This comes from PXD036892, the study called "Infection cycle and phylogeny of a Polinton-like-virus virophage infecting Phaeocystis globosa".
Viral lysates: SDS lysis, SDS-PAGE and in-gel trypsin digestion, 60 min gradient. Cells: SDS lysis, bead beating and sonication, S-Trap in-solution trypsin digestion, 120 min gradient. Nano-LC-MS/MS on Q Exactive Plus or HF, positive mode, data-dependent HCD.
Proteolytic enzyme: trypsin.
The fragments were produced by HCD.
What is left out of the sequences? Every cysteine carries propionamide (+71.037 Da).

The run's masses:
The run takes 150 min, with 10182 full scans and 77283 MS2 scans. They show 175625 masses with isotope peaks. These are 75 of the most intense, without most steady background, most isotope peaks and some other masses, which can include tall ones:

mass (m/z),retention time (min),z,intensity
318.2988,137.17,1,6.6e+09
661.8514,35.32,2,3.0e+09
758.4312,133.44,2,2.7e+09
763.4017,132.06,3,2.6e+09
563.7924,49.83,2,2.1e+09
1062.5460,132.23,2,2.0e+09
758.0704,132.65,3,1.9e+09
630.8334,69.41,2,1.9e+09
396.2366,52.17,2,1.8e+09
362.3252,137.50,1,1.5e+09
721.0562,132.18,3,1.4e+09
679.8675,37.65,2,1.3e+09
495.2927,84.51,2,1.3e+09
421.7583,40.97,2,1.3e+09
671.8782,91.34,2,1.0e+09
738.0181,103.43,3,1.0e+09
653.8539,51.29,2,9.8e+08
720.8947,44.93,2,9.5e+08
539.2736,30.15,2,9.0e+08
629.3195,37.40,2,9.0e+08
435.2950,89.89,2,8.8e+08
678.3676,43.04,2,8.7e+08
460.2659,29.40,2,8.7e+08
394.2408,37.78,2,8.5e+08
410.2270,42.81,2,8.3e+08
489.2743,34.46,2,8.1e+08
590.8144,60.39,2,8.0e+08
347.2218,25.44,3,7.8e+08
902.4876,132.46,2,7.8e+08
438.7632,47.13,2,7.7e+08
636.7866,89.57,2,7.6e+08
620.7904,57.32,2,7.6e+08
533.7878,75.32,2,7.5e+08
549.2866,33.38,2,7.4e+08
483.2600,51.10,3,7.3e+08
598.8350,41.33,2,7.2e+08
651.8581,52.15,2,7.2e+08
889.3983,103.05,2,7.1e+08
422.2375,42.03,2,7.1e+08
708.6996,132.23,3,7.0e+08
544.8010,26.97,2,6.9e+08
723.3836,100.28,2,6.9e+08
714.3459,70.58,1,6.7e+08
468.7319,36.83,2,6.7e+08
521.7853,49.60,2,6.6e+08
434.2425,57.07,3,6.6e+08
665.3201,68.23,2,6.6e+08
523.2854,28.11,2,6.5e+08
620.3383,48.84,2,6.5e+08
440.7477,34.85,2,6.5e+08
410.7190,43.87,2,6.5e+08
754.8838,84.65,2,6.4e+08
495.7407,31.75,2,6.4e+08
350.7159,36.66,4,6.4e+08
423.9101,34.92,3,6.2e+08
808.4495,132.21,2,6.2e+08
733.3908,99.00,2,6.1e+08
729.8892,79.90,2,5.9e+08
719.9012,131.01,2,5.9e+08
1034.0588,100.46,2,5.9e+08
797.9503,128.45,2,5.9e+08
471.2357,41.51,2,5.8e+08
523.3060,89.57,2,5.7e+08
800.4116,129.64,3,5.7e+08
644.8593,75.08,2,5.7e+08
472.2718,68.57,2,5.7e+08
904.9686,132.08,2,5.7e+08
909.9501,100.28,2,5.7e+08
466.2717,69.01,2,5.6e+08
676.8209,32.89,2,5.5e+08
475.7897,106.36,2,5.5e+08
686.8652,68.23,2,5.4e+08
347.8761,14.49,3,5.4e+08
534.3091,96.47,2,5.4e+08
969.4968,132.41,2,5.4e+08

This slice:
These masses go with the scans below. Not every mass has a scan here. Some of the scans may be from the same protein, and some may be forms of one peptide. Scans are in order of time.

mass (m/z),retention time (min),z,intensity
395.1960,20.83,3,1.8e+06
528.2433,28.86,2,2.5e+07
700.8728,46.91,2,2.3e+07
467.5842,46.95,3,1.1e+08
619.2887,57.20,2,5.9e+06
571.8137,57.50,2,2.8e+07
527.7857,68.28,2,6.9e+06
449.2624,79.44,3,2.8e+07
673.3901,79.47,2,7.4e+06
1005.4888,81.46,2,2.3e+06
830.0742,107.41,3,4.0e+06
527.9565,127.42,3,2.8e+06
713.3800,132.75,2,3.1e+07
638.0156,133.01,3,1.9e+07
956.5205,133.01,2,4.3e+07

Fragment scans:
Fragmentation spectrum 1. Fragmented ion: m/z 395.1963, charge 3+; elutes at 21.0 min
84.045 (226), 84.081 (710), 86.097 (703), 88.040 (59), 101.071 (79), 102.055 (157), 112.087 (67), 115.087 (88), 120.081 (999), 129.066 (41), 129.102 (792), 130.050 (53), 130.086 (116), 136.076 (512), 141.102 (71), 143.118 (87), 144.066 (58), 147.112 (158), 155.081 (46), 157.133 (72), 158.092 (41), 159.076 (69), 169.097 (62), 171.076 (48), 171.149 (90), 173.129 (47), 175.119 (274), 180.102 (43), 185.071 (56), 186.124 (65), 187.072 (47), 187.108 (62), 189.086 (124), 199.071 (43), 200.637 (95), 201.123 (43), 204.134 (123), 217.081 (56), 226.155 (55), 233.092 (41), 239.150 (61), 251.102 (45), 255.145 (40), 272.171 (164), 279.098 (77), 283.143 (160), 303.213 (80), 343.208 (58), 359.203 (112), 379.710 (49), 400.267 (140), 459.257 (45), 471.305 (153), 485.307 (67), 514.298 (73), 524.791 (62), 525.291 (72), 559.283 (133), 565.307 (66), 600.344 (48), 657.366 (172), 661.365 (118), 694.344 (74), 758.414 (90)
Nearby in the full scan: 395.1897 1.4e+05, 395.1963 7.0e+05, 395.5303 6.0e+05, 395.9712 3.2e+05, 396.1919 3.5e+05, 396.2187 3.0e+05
Ions assigned:
* 147.11 = y1+
* 303.21 = y2+
* 400.27 = y3+
* 200.64 = y3++
* 471.31 = y4+
* 600.34 = y5+
* 657.37 = y6+
* 758.41 = y7+
* 379.71 = y7++
* 129.10 = y1-H2O+
* 130.09 = y1-NH3+
* 283.14 = a2+
* 84.05 = E-H2O immonium
* 84.08 = K-NH3 immonium
* 88.04 = D immonium
* 102.06 = E immonium
* 112.09 = R-NH3 immonium
* 120.08 = F immonium
* 136.08 = Y immonium
Putative peptide: FYDTGEAPRK - 99%
Source protein: Nucleolar protein 56 (PANT1444_LOCUS14298, A0A7S0EYM4, Phaeocystis antarctica)

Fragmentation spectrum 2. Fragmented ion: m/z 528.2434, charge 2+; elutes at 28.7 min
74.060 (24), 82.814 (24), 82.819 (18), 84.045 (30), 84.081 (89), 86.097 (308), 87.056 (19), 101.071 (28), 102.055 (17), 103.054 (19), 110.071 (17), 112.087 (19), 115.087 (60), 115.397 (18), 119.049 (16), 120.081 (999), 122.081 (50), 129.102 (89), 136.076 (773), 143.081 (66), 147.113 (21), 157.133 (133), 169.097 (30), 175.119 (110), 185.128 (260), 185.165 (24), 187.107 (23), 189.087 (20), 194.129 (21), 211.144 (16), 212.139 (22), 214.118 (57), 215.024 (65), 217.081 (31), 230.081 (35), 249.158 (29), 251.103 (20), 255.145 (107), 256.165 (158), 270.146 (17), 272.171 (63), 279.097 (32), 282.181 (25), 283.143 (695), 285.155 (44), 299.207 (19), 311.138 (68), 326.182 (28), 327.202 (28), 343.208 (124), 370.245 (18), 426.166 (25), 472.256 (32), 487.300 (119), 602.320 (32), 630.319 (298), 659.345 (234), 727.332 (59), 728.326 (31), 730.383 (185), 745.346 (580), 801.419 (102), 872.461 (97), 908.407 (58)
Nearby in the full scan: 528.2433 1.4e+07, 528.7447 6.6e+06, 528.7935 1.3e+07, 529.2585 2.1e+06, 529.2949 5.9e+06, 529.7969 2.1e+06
Compared with scan 1, this peptide measures about 128.09 Da lighter. Shifted by that mass: scan 1's y2+ to 175.12 (y1+ here), y3+ to 272.17 (y2+ here), y4+ to 343.21 (y3+ here), y5+ to 472.26 (y4+ here), y7+ to 630.32 (y6+ here).
Ions assigned:
* 175.12 = y1+
* 272.17 = y2+
* 343.21 = y3+
* 472.26 = y4+
* 630.32 = y6+
* 745.35 = y7+
* 908.41 = y8+
* 311.14 = b2+
* 426.17 = b3+
* 255.15 = y2-NH3+
* 326.18 = y3-NH3+
* 727.33 = y7-H2O+
* 728.33 = y7-NH3+
* 283.14 = a2+
* 169.10 = internal AP
* 189.09 = internal DT-CO
* 217.08 = internal DT
* 251.10 = internal YD-CO
* 279.10 = internal YD
* 74.06 = T immonium
* 84.05 = E-H2O immonium
* 102.06 = E immonium
* 112.09 = R-NH3 immonium
* 120.08 = F immonium
* 136.08 = Y immonium
Putative peptide: FYDTGEAPR - 99%
Source protein: Nucleolar protein 56 (PANT1444_LOCUS14298, A0A7S0EYM4, Phaeocystis antarctica)
Likely interfering peptide: LAAAAGDGALAR (2+), giving b2+ 185.13, b3+ 256.17, b4+ 327.20, y5+ 487.30, y6+ 602.32, y7+ 659.35, y8+ 730.38, y9+ 801.42, y10+ 872.46

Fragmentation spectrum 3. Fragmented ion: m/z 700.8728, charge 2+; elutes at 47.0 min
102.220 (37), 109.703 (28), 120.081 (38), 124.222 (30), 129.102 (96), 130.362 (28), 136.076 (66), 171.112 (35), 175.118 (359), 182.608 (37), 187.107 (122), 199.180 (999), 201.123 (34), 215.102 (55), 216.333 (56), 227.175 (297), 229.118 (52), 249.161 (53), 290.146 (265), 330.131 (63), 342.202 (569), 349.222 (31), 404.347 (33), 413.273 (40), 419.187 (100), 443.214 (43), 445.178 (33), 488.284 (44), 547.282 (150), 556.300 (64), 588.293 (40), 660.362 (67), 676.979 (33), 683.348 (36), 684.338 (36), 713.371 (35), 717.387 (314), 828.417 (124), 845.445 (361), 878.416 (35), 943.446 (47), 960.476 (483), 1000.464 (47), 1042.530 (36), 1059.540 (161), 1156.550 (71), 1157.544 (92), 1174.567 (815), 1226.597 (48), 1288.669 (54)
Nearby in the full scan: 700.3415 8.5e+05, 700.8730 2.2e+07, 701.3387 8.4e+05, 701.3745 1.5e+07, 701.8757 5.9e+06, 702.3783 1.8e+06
Ions assigned:
* 175.12 = y1+
* 290.15 = y2+
* 419.19 = y3+
* 547.28 = y4+
* 660.36 = y5+
* 717.39 = y6+
* 845.45 = y7+
* 960.48 = y8+
* 1059.54 = y9+
* 1174.57 = y10+
* 227.18 = b2+
* 342.20 = b3+
* 556.30 = b5+
* 828.42 = y7-NH3+
* 943.45 = y8-NH3+
* 1156.55 = y10-H2O+
* 1157.54 = y10-NH3+
* 199.18 = a2+
* 171.11 = internal GL
* 187.11 = internal DV-CO
* 201.12 = internal ID-CO
* 215.10 = internal DV
* 229.12 = internal ID
* 330.13 = internal DVD
* 443.21 = internal IDVD
Putative peptide: IIDVDQGLKEDR - 99%
Source protein: Translocon Sec61/SecY plug domain-containing protein (PANT1444_LOCUS4137, A0A7S0E7Q3, Phaeocystis antarctica)

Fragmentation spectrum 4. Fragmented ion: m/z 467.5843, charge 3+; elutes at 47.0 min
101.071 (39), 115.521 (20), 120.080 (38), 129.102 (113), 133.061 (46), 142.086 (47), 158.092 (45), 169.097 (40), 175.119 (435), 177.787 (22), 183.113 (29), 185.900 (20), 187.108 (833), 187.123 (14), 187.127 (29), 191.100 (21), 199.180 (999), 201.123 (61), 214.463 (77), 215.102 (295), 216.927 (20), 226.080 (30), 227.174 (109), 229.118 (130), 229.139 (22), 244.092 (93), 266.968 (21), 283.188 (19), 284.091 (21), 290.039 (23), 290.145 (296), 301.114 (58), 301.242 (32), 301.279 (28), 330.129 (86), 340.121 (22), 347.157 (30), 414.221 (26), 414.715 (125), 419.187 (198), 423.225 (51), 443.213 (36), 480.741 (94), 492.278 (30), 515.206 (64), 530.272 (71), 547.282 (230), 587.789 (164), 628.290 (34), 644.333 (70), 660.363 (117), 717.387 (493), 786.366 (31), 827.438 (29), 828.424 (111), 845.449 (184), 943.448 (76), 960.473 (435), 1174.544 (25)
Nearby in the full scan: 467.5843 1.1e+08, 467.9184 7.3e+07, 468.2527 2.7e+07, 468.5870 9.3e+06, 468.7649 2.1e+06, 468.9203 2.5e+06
Same neutral mass as scan 3, at another charge and at about the same time. Shared peaks include that scan's y1+, y2+, y3+, y4+, y5+, y6+, y7+ and y8+.
Ions assigned:
* 175.12 = y1+
* 290.15 = y2+
* 419.19 = y3+
* 547.28 = y4+
* 660.36 = y5+
* 717.39 = y6+
* 845.45 = y7+
* 423.23 = y7++
* 960.47 = y8+
* 480.74 = y8++
* 530.27 = y9++
* 587.79 = y10++
* 644.33 = y11++
* 227.17 = b2+
* 158.09 = y1-NH3+
* 827.44 = y7-H2O+
* 828.42 = y7-NH3+
* 414.22 = y7-H2O++
* 414.72 = y7-NH3++
* 943.45 = y8-NH3+
* 199.18 = a2+
* 187.11 = internal DV-CO
* 201.12 = internal ID-CO
* 215.10 = internal DV
* 229.12 = internal ID
* 244.09 = internal DQ
* 301.11 = internal DQG
* 330.13 = internal DVD
* 443.21 = internal IDVD
* 101.07 = Q immonium
Putative peptide: IIDVDQGLKEDR - 99%
Source protein: Translocon Sec61/SecY plug domain-containing protein (PANT1444_LOCUS4137, A0A7S0E7Q3, Phaeocystis antarctica)

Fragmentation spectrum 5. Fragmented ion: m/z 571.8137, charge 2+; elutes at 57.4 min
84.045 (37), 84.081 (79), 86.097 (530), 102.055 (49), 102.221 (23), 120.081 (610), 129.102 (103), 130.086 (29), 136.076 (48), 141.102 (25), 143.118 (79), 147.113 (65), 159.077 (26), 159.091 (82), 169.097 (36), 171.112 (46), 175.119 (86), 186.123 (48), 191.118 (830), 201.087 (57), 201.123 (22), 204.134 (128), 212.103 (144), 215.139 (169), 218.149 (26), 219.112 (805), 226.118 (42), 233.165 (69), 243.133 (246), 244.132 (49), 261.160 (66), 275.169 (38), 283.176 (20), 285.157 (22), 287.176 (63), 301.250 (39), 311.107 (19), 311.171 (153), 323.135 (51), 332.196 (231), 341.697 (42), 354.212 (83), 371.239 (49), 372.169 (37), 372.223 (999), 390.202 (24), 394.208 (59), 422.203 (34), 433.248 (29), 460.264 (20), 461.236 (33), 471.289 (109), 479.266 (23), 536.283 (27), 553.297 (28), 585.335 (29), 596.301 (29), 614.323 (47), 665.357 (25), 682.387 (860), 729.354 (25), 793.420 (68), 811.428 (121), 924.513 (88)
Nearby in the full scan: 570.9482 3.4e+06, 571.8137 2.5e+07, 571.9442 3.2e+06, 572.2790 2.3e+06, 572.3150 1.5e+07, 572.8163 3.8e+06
Ions assigned:
* 147.11 = y1+
* 204.13 = y2+
* 275.17 = y3+
* 372.22 = y4+
* 471.29 = y5+
* 585.34 = y6+
* 682.39 = y7+
* 341.70 = y7++
* 811.43 = y8+
* 924.51 = y9+
* 219.11 = b2+
* 332.20 = b3+
* 461.24 = b4+
* 129.10 = y1-H2O+
* 130.09 = y1-NH3+
* 186.12 = y2-H2O+
* 354.21 = y4-H2O+
* 665.36 = y7-NH3+
* 793.42 = y8-H2O+
* 191.12 = a2+
* 141.10 = internal PA-CO
* 169.10 = internal PA
* 212.10 = internal PN
* 215.14 = internal LE-CO
* 226.12 = internal PAG
* 233.17 = internal FL-CO
* 243.13 = internal LE
* 261.16 = internal FL
* 311.17 = internal PNV
* 390.20 = internal FLE
* 536.28 = internal PNVPAG
* 84.05 = E-H2O immonium
* 84.08 = K-NH3 immonium
* 86.10 = L/I immonium
* 102.06 = E immonium
* 120.08 = F immonium
Putative peptide: AFLEPNVPAGK - 99%
Source protein: Nucleolar protein 56 (PANT1444_LOCUS14298, A0A7S0EYM4, Phaeocystis antarctica)

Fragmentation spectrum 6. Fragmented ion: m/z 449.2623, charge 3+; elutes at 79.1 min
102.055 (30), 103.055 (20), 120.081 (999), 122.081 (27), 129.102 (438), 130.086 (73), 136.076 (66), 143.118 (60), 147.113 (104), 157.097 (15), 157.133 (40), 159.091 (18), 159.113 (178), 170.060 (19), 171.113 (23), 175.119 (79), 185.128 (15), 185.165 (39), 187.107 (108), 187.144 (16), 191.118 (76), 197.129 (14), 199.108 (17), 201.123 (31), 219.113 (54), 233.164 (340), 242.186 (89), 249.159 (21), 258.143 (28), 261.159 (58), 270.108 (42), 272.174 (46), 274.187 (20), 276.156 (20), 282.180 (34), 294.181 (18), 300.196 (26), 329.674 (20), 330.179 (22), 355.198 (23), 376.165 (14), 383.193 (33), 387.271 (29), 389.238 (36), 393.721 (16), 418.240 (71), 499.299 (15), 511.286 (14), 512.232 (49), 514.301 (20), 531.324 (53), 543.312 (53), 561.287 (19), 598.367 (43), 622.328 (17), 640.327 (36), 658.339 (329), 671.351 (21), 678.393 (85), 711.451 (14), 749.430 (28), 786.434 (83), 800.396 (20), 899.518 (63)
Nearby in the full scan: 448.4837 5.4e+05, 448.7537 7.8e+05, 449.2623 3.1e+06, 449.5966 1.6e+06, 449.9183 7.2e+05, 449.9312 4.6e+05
Ions assigned:
* 147.11 = y1+
* 276.16 = y2+
* 389.24 = y3+
* 561.29 = y5+
* 658.34 = y6+
* 329.67 = y6++
* 786.43 = y7+
* 393.72 = y7++
* 899.52 = y8+
* 543.31 = y10++
* 261.16 = b2+
* 129.10 = y1-H2O+
* 130.09 = y1-NH3+
* 258.14 = y2-H2O+
* 640.33 = y6-H2O+
* 330.18 = b3-H2O+
* 233.16 = a2+
* 159.11 = internal SV-CO
* 187.11 = internal SV
* 201.12 = internal LS
* 242.19 = internal LK
* 270.11 = internal PGD
* 383.19 = internal PGDL
* 512.23 = internal PGDLE
* 102.06 = E immonium
* 120.08 = F immonium
Putative peptide: FLSVLKPGDLEK - 99%
Source protein: Nucleolar protein 56 (PANT1444_LOCUS14298, A0A7S0EYM4, Phaeocystis antarctica)

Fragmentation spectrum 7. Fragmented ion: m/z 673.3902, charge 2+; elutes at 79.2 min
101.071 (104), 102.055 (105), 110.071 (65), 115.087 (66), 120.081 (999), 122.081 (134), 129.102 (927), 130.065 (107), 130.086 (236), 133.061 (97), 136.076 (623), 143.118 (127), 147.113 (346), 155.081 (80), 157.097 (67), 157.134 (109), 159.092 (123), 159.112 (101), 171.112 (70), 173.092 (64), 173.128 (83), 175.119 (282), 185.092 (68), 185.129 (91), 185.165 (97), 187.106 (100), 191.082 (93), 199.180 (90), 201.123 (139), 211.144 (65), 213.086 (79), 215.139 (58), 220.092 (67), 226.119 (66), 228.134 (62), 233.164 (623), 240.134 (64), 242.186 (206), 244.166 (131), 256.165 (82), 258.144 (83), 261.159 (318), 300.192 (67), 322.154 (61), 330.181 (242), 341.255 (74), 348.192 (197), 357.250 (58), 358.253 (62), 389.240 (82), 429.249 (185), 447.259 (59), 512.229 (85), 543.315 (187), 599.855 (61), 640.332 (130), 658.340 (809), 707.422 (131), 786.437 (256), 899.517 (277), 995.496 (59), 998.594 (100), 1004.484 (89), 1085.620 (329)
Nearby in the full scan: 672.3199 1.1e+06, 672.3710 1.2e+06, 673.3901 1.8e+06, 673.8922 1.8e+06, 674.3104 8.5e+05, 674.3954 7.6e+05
The same neutral mass as scan 6, in a different charge state and at about the same time. Shared peaks include that scan's b2+, y1+, y3+, y6+, y7+, y8+ and y10++.
Ions assigned:
* 147.11 = y1+
* 389.24 = y3+
* 658.34 = y6+
* 786.44 = y7+
* 899.52 = y8+
* 998.59 = y9+
* 1085.62 = y10+
* 543.32 = y10++
* 599.86 = y11++
* 261.16 = b2+
* 348.19 = b3+
* 447.26 = b4+
* 129.10 = y1-H2O+
* 130.09 = y1-NH3+
* 258.14 = y2-H2O+
* 640.33 = y6-H2O+
* 330.18 = b3-H2O+
* 429.25 = b4-H2O+
* 233.16 = a2+
* 155.08 = internal PG
* 159.11 = internal SV-CO
* 173.13 = internal LS-CO
* 187.11 = internal SV
* 201.12 = internal LS
* 242.19 = internal LK
* 300.19 = internal LSV
* 341.26 = internal VLK
* 102.06 = E immonium
* 120.08 = F immonium
Putative peptide: FLSVLKPGDLEK - 99%
Source protein: Nucleolar protein 56 (PANT1444_LOCUS14298, A0A7S0EYM4, Phaeocystis antarctica)

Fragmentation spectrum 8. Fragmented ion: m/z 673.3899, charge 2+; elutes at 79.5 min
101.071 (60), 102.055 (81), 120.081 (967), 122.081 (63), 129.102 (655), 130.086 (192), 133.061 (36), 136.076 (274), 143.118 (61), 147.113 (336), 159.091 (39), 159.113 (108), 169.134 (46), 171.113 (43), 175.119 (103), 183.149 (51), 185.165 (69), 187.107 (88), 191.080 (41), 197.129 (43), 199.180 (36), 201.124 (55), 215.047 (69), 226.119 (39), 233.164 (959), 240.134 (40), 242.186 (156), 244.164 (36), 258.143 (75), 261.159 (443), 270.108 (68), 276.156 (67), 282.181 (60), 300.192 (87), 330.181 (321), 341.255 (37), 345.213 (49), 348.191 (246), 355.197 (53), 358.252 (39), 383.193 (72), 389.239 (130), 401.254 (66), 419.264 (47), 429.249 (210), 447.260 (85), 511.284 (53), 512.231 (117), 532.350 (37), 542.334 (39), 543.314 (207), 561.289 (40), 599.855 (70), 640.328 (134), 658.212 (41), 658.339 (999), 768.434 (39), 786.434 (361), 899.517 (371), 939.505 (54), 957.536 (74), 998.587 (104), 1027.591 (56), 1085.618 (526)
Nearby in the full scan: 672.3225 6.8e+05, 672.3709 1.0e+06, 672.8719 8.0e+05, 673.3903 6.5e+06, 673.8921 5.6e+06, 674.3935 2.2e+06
The same neutral mass as scan 6, at another charge and at about the same time. Shared peaks include that scan's y1+, y2+, y3+, y5+, y6+, y7+, y8+ and y10++.
Ions assigned:
* 147.11 = y1+
* 276.16 = y2+
* 389.24 = y3+
* 561.29 = y5+
* 658.34 = y6+
* 786.43 = y7+
* 899.52 = y8+
* 998.59 = y9+
* 1085.62 = y10+
* 543.31 = y10++
* 599.86 = y11++
* 261.16 = b2+
* 348.19 = b3+
* 447.26 = b4+
* 957.54 = b9+
* 129.10 = y1-H2O+
* 130.09 = y1-NH3+
* 258.14 = y2-H2O+
* 640.33 = y6-H2O+
* 330.18 = b3-H2O+
* 429.25 = b4-H2O+
* 542.33 = b5-H2O+
* 233.16 = a2+
* 419.26 = a4+
* 159.11 = internal SV-CO
* 187.11 = internal SV
* 201.12 = internal LS
* 242.19 = internal LK
* 270.11 = internal PGD
* 282.18 = internal LSV-H2O
* 300.19 = internal LSV
* 341.26 = internal VLK
* 383.19 = internal PGDL
* 512.23 = internal PGDLE
* 102.06 = E immonium
* 120.08 = F immonium
Putative peptide: FLSVLKPGDLEK - 99%
Source protein: Nucleolar protein 56 (PANT1444_LOCUS14298, A0A7S0EYM4, Phaeocystis antarctica)

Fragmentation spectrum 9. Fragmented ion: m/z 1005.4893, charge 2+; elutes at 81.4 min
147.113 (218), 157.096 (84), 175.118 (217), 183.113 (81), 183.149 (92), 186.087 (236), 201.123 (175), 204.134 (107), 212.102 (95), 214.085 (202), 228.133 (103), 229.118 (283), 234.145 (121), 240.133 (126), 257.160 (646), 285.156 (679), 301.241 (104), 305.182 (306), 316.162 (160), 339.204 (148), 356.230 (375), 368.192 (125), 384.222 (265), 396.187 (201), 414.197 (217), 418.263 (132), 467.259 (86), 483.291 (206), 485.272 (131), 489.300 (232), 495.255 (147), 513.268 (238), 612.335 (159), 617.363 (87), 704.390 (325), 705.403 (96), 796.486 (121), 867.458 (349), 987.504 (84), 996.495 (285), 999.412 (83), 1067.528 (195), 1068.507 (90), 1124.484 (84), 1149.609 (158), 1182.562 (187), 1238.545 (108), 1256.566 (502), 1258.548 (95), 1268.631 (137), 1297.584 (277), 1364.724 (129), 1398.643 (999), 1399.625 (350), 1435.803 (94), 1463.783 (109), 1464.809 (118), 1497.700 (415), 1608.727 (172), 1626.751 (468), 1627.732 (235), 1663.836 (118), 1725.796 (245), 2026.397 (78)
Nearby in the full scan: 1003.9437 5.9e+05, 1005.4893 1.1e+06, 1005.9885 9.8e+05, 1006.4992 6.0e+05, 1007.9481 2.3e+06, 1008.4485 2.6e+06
Ions assigned:
* 147.11 = y1+
* 234.15 = y2+
* 305.18 = y3+
* 418.26 = y4+
* 489.30 = y5+
* 617.36 = y6+
* 704.39 = y7+
* 867.46 = y8+
* 996.50 = y9+
* 1067.53 = y10+
* 1182.56 = y11+
* 1297.58 = y12+
* 1398.64 = y13+
* 1497.70 = y14+
* 1626.75 = y15+
* 1725.80 = y16+
* 186.09 = b3+
* 285.16 = b4+
* 384.22 = b5+
* 513.27 = b6+
* 612.34 = b7+
* 1608.73 = y15-H2O+
* 495.26 = b6-H2O+
* 257.16 = a4+
* 356.23 = a5+
* 485.27 = a6+
* 157.10 = internal GV
* 183.11 = internal VT-H2O
* 201.12 = internal VT
* 228.13 = internal AGV
* 229.12 = internal VE
Putative peptide: GAGVVEVTDDAEYSQALASK - 99%
Source protein: Thioredoxin domain-containing protein (PANT1444_LOCUS4929, A0A7S0HH67, Phaeocystis antarctica)

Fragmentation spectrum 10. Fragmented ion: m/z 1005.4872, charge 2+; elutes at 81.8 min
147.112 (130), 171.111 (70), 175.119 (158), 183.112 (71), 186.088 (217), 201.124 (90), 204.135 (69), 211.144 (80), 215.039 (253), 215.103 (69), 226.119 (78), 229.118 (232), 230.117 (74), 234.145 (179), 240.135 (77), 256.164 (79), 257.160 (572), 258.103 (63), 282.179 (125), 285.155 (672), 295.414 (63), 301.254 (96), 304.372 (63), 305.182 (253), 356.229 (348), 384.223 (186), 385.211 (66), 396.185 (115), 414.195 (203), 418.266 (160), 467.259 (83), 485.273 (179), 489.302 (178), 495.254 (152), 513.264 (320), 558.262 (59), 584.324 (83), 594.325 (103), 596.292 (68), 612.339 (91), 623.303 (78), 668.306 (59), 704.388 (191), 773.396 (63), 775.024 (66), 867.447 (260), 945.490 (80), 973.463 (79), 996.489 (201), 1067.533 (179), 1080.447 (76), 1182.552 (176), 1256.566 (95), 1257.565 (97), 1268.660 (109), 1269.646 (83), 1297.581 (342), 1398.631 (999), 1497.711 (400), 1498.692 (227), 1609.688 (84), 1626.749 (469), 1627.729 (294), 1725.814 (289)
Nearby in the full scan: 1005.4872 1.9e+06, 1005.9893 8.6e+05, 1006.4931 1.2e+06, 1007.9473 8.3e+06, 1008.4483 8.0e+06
The same precursor as scan 9 and at about the same time. Recurring here: scan 9's y9+, y10+, y11+, y12+, y13+, y14+, y15+ and y16+.
Ions assigned:
* 147.11 = y1+
* 234.15 = y2+
* 305.18 = y3+
* 418.27 = y4+
* 489.30 = y5+
* 704.39 = y7+
* 867.45 = y8+
* 996.49 = y9+
* 1067.53 = y10+
* 1182.55 = y11+
* 1297.58 = y12+
* 1398.63 = y13+
* 1497.71 = y14+
* 1626.75 = y15+
* 1725.81 = y16+
* 186.09 = b3+
* 285.16 = b4+
* 384.22 = b5+
* 513.26 = b6+
* 612.34 = b7+
* 495.25 = b6-H2O+
* 594.33 = b7-H2O+
* 257.16 = a4+
* 356.23 = a5+
* 485.27 = a6+
* 183.11 = internal VT-H2O
* 201.12 = internal VT
* 229.12 = internal VE
* 256.16 = internal GVV
Putative peptide: GAGVVEVTDDAEYSQALASK - 99%
Source protein: Thioredoxin domain-containing protein (PANT1444_LOCUS4929, A0A7S0HH67, Phaeocystis antarctica)

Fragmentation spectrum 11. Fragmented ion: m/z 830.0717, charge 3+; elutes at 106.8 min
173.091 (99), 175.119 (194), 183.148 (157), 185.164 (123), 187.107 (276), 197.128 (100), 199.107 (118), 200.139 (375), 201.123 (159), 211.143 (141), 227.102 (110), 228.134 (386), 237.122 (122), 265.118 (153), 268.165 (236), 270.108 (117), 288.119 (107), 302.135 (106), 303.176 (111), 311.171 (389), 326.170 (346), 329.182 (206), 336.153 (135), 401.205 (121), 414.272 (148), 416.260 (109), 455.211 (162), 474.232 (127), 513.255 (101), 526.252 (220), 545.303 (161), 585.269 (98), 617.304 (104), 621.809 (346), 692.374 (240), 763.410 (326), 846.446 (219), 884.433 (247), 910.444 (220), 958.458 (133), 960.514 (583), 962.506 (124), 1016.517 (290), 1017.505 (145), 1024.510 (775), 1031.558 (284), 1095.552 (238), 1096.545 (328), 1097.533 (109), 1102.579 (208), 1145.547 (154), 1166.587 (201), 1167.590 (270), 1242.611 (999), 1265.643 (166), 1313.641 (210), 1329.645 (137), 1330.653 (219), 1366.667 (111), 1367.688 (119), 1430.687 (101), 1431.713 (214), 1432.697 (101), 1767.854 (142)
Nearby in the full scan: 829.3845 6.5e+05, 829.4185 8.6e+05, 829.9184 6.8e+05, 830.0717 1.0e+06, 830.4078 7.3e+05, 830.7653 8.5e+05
Ions assigned: no assignments
Putative peptide: no peptide assigned

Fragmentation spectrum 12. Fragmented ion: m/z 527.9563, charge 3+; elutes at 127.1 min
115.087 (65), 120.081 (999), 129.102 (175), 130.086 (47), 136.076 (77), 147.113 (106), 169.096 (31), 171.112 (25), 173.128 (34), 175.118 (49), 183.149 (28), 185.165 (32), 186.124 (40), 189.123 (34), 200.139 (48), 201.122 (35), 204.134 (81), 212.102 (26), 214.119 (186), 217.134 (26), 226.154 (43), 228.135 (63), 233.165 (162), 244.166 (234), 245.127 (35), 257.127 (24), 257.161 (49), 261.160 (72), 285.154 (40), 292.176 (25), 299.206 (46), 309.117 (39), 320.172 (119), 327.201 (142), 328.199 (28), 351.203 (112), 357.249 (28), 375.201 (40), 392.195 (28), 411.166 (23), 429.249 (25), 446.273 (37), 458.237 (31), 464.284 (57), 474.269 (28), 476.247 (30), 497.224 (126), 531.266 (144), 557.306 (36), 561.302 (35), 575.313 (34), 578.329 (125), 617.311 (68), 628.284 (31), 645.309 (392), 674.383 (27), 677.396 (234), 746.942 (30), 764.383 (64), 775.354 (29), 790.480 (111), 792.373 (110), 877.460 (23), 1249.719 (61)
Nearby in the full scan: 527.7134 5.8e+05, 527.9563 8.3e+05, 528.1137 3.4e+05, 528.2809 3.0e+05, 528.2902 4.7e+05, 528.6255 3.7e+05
Ions assigned:
* 147.11 = y1+
* 204.13 = y2+
* 351.20 = y3+
* 464.28 = y4+
* 578.33 = y5+
* 677.40 = y6+
* 790.48 = y7+
* 320.17 = b2+
* 531.27 = b4+
* 645.31 = b5+
* 792.37 = b6+
* 129.10 = y1-H2O+
* 130.09 = y1-NH3+
* 186.12 = y2-H2O+
* 446.27 = y4-H2O+
* 561.30 = y5-NH3+
* 628.28 = b5-NH3+
* 775.35 = b6-NH3+
* 292.18 = a2+
* 617.31 = a5+
* 764.38 = a6+
* 200.14 = internal NL-CO
* 212.10 = internal PN
* 214.12 = internal VN
* 228.14 = internal NL
* 233.17 = internal FL-CO
* 261.16 = internal FL
* 327.20 = internal LVN
* 375.20 = internal NFL
* 474.27 = internal NFLV
* 120.08 = F immonium
* 136.08 = Y immonium
Putative peptide: RYPNNFLVNLFGK - 99%
Source protein: Translocon Sec61/SecY plug domain-containing protein (PANT1444_LOCUS4137, A0A7S0E7Q3, Phaeocystis antarctica)

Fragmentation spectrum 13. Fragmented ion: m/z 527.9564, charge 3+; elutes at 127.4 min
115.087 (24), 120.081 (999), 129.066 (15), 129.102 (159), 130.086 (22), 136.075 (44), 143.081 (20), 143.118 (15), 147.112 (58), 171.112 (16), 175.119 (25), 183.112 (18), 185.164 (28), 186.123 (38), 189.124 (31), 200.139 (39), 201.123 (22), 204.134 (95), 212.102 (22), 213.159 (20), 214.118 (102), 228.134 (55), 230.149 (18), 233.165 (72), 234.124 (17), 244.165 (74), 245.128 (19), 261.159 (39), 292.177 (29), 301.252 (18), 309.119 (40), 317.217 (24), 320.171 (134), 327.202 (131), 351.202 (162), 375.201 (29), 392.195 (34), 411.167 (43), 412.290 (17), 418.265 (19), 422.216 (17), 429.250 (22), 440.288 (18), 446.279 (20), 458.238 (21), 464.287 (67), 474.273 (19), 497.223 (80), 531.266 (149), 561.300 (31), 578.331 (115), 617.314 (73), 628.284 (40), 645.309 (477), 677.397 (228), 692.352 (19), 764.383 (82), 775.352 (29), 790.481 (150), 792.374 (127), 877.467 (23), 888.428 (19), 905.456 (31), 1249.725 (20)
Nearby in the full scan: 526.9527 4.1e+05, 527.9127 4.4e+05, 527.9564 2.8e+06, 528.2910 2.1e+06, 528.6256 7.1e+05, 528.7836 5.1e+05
The same precursor as scan 12 and at about the same time. The peaks in common include that scan's b6+, y1+, y2+, y3+, y4+, y5+, y6+ and y7+.
Ions assigned:
* 147.11 = y1+
* 204.13 = y2+
* 351.20 = y3+
* 464.29 = y4+
* 578.33 = y5+
* 677.40 = y6+
* 790.48 = y7+
* 320.17 = b2+
* 531.27 = b4+
* 645.31 = b5+
* 792.37 = b6+
* 905.46 = b7+
* 129.10 = y1-H2O+
* 130.09 = y1-NH3+
* 186.12 = y2-H2O+
* 561.30 = y5-NH3+
* 628.28 = b5-NH3+
* 775.35 = b6-NH3+
* 888.43 = b7-NH3+
* 292.18 = a2+
* 617.31 = a5+
* 764.38 = a6+
* 877.47 = a7+
* 185.16 = internal LV-CO
* 200.14 = internal NL-CO
* 212.10 = internal PN
* 213.16 = internal LV
* 214.12 = internal VN
* 228.13 = internal NL
* 233.17 = internal FL-CO
* 261.16 = internal FL
* 327.20 = internal LVN
* 375.20 = internal NFL
* 440.29 = internal LVNL
* 474.27 = internal NFLV
* 120.08 = F immonium
* 136.08 = Y immonium
Putative peptide: RYPNNFLVNLFGK - 99%
Source protein: Translocon Sec61/SecY plug domain-containing protein (PANT1444_LOCUS4137, A0A7S0E7Q3, Phaeocystis antarctica)

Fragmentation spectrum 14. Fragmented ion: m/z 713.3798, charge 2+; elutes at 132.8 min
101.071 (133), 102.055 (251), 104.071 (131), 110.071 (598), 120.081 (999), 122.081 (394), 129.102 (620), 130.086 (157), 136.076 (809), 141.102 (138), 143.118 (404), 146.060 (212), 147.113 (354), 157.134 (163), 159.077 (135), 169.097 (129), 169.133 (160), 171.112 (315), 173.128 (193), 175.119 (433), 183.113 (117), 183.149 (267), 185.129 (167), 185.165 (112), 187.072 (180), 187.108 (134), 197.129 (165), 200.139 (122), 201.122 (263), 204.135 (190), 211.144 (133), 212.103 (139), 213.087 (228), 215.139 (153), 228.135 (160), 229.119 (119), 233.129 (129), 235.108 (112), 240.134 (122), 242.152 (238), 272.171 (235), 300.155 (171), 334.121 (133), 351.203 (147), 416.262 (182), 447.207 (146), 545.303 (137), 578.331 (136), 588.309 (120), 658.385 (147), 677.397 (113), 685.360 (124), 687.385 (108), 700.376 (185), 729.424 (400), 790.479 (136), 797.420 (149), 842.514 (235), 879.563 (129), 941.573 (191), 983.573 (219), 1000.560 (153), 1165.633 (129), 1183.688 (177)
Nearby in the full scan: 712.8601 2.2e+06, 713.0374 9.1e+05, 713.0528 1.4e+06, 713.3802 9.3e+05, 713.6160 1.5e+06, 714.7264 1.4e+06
Against scan 12, the neutral mass is about 156.10 Da lighter. Shared peaks include scan 12's y1+, y2+, y3+, y5+, y6+ and y7+.
Ions assigned:
* 147.11 = y1+
* 204.14 = y2+
* 351.20 = y3+
* 578.33 = y5+
* 677.40 = y6+
* 790.48 = y7+
* 1165.63 = y10+
* 129.10 = y1-H2O+
* 130.09 = y1-NH3+
* 187.11 = y2-NH3+
* 233.13 = a2+
* 120.08 = F immonium
* 136.08 = Y immonium
Putative peptide: YPNNFLVNLFGK - 99%
Source protein: Translocon Sec61/SecY plug domain-containing protein (PANT1444_LOCUS4137, A0A7S0E7Q3, Phaeocystis antarctica)

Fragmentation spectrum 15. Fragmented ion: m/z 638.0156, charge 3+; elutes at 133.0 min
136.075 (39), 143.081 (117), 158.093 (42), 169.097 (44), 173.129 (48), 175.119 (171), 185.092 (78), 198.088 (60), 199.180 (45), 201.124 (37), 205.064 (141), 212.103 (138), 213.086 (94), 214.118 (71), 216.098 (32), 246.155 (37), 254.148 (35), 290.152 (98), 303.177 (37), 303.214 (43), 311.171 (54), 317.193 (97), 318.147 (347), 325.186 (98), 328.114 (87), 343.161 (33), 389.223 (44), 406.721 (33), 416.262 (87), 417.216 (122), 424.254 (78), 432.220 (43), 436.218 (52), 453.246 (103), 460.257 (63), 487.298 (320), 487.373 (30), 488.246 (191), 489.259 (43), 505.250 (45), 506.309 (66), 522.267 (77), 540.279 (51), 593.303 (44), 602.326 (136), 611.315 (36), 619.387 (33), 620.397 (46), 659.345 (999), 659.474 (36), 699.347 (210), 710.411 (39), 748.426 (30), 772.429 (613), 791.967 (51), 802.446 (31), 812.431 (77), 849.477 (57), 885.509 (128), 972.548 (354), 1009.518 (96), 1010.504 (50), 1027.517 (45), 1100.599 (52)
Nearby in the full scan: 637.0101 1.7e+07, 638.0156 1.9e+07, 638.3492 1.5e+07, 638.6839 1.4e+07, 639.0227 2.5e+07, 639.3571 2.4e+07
Ions assigned:
* 175.12 = y1+
* 246.16 = y2+
* 317.19 = y3+
* 416.26 = y4+
* 487.30 = y5+
* 602.33 = y6+
* 659.35 = y7+
* 772.43 = y8+
* 885.51 = y9+
* 972.55 = y10+
* 1100.60 = y11+
* 205.06 = b2+
* 318.15 = b3+
* 417.22 = b4+
* 488.25 = b5+
* 699.35 = b7+
* 812.43 = b8+
* 1027.52 = b10+
* 158.09 = y1-NH3+
* 254.15 = b3-CH4SO+
* 424.25 = b5-CH4SO+
* 1009.52 = b10-H2O+
* 1010.50 = b10-NH3+
* 290.15 = a3+
* 389.22 = a4+
* 460.26 = a5+
* 143.08 = internal AA
* 169.10 = internal AP
* 173.13 = internal SL-CO
* 198.09 = internal QS-H2O
* 201.12 = internal SL
* 212.10 = internal PN
* 216.10 = internal QS
* 325.19 = internal PNL
* 343.16 = internal GDAV
* 453.25 = internal PNLQ
* 540.28 = internal PNLQS
Putative peptide: M[Oxidation]GLVAPNLQSLIGDAVAAR - 99%
Source protein: Nucleolar protein 56 (PANT1444_LOCUS14298, A0A7S0EYM4, Phaeocystis antarctica)

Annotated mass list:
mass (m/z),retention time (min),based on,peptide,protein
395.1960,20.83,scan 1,FYDTGEAPRK,Nucleolar protein 56 (A0A7S0EYM4)
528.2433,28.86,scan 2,FYDTGEAPR,Nucleolar protein 56 (A0A7S0EYM4)
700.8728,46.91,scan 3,IIDVDQGLKEDR,Translocon Sec61/SecY plug domain-containing protein (A0A7S0E7Q3)
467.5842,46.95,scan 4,IIDVDQGLKEDR,Translocon Sec61/SecY plug domain-containing protein (A0A7S0E7Q3)
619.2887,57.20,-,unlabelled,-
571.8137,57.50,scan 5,AFLEPNVPAGK,Nucleolar protein 56 (A0A7S0EYM4)
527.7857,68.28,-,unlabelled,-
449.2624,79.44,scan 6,FLSVLKPGDLEK,Nucleolar protein 56 (A0A7S0EYM4)
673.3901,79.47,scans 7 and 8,FLSVLKPGDLEK,Nucleolar protein 56 (A0A7S0EYM4)
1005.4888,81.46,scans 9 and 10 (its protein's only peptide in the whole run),GAGVVEVTDDAEYSQALASK,Thioredoxin domain-containing protein (A0A7S0HH67) (rests on one peptide)
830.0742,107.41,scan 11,unlabelled,-
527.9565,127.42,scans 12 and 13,RYPNNFLVNLFGK,Translocon Sec61/SecY plug domain-containing protein (A0A7S0E7Q3)
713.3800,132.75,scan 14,YPNNFLVNLFGK,Translocon Sec61/SecY plug domain-containing protein (A0A7S0E7Q3)
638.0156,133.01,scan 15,M[Oxidation]GLVAPNLQSLIGDAVAAR,Nucleolar protein 56 (A0A7S0EYM4)
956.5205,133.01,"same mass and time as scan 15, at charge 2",M[Oxidation]GLVAPNLQSLIGDAVAAR,Nucleolar protein 56 (A0A7S0EYM4)

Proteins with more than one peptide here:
- Scans 1, 2, 5, 6, 7, 8 and 15: 5 peptides of Nucleolar protein 56 (PANT1444_LOCUS14298, A0A7S0EYM4, Phaeocystis antarctica). These scans cover residues 87-97, 145-156, 302-320 and 420-429 of its 517 residues.
- Scans 3, 4, 12, 13 and 14: 3 peptides of Translocon Sec61/SecY plug domain-containing protein (PANT1444_LOCUS4137, A0A7S0E7Q3, Phaeocystis antarctica). These scans cover residues 118-129 and 331-343 of its 464 residues.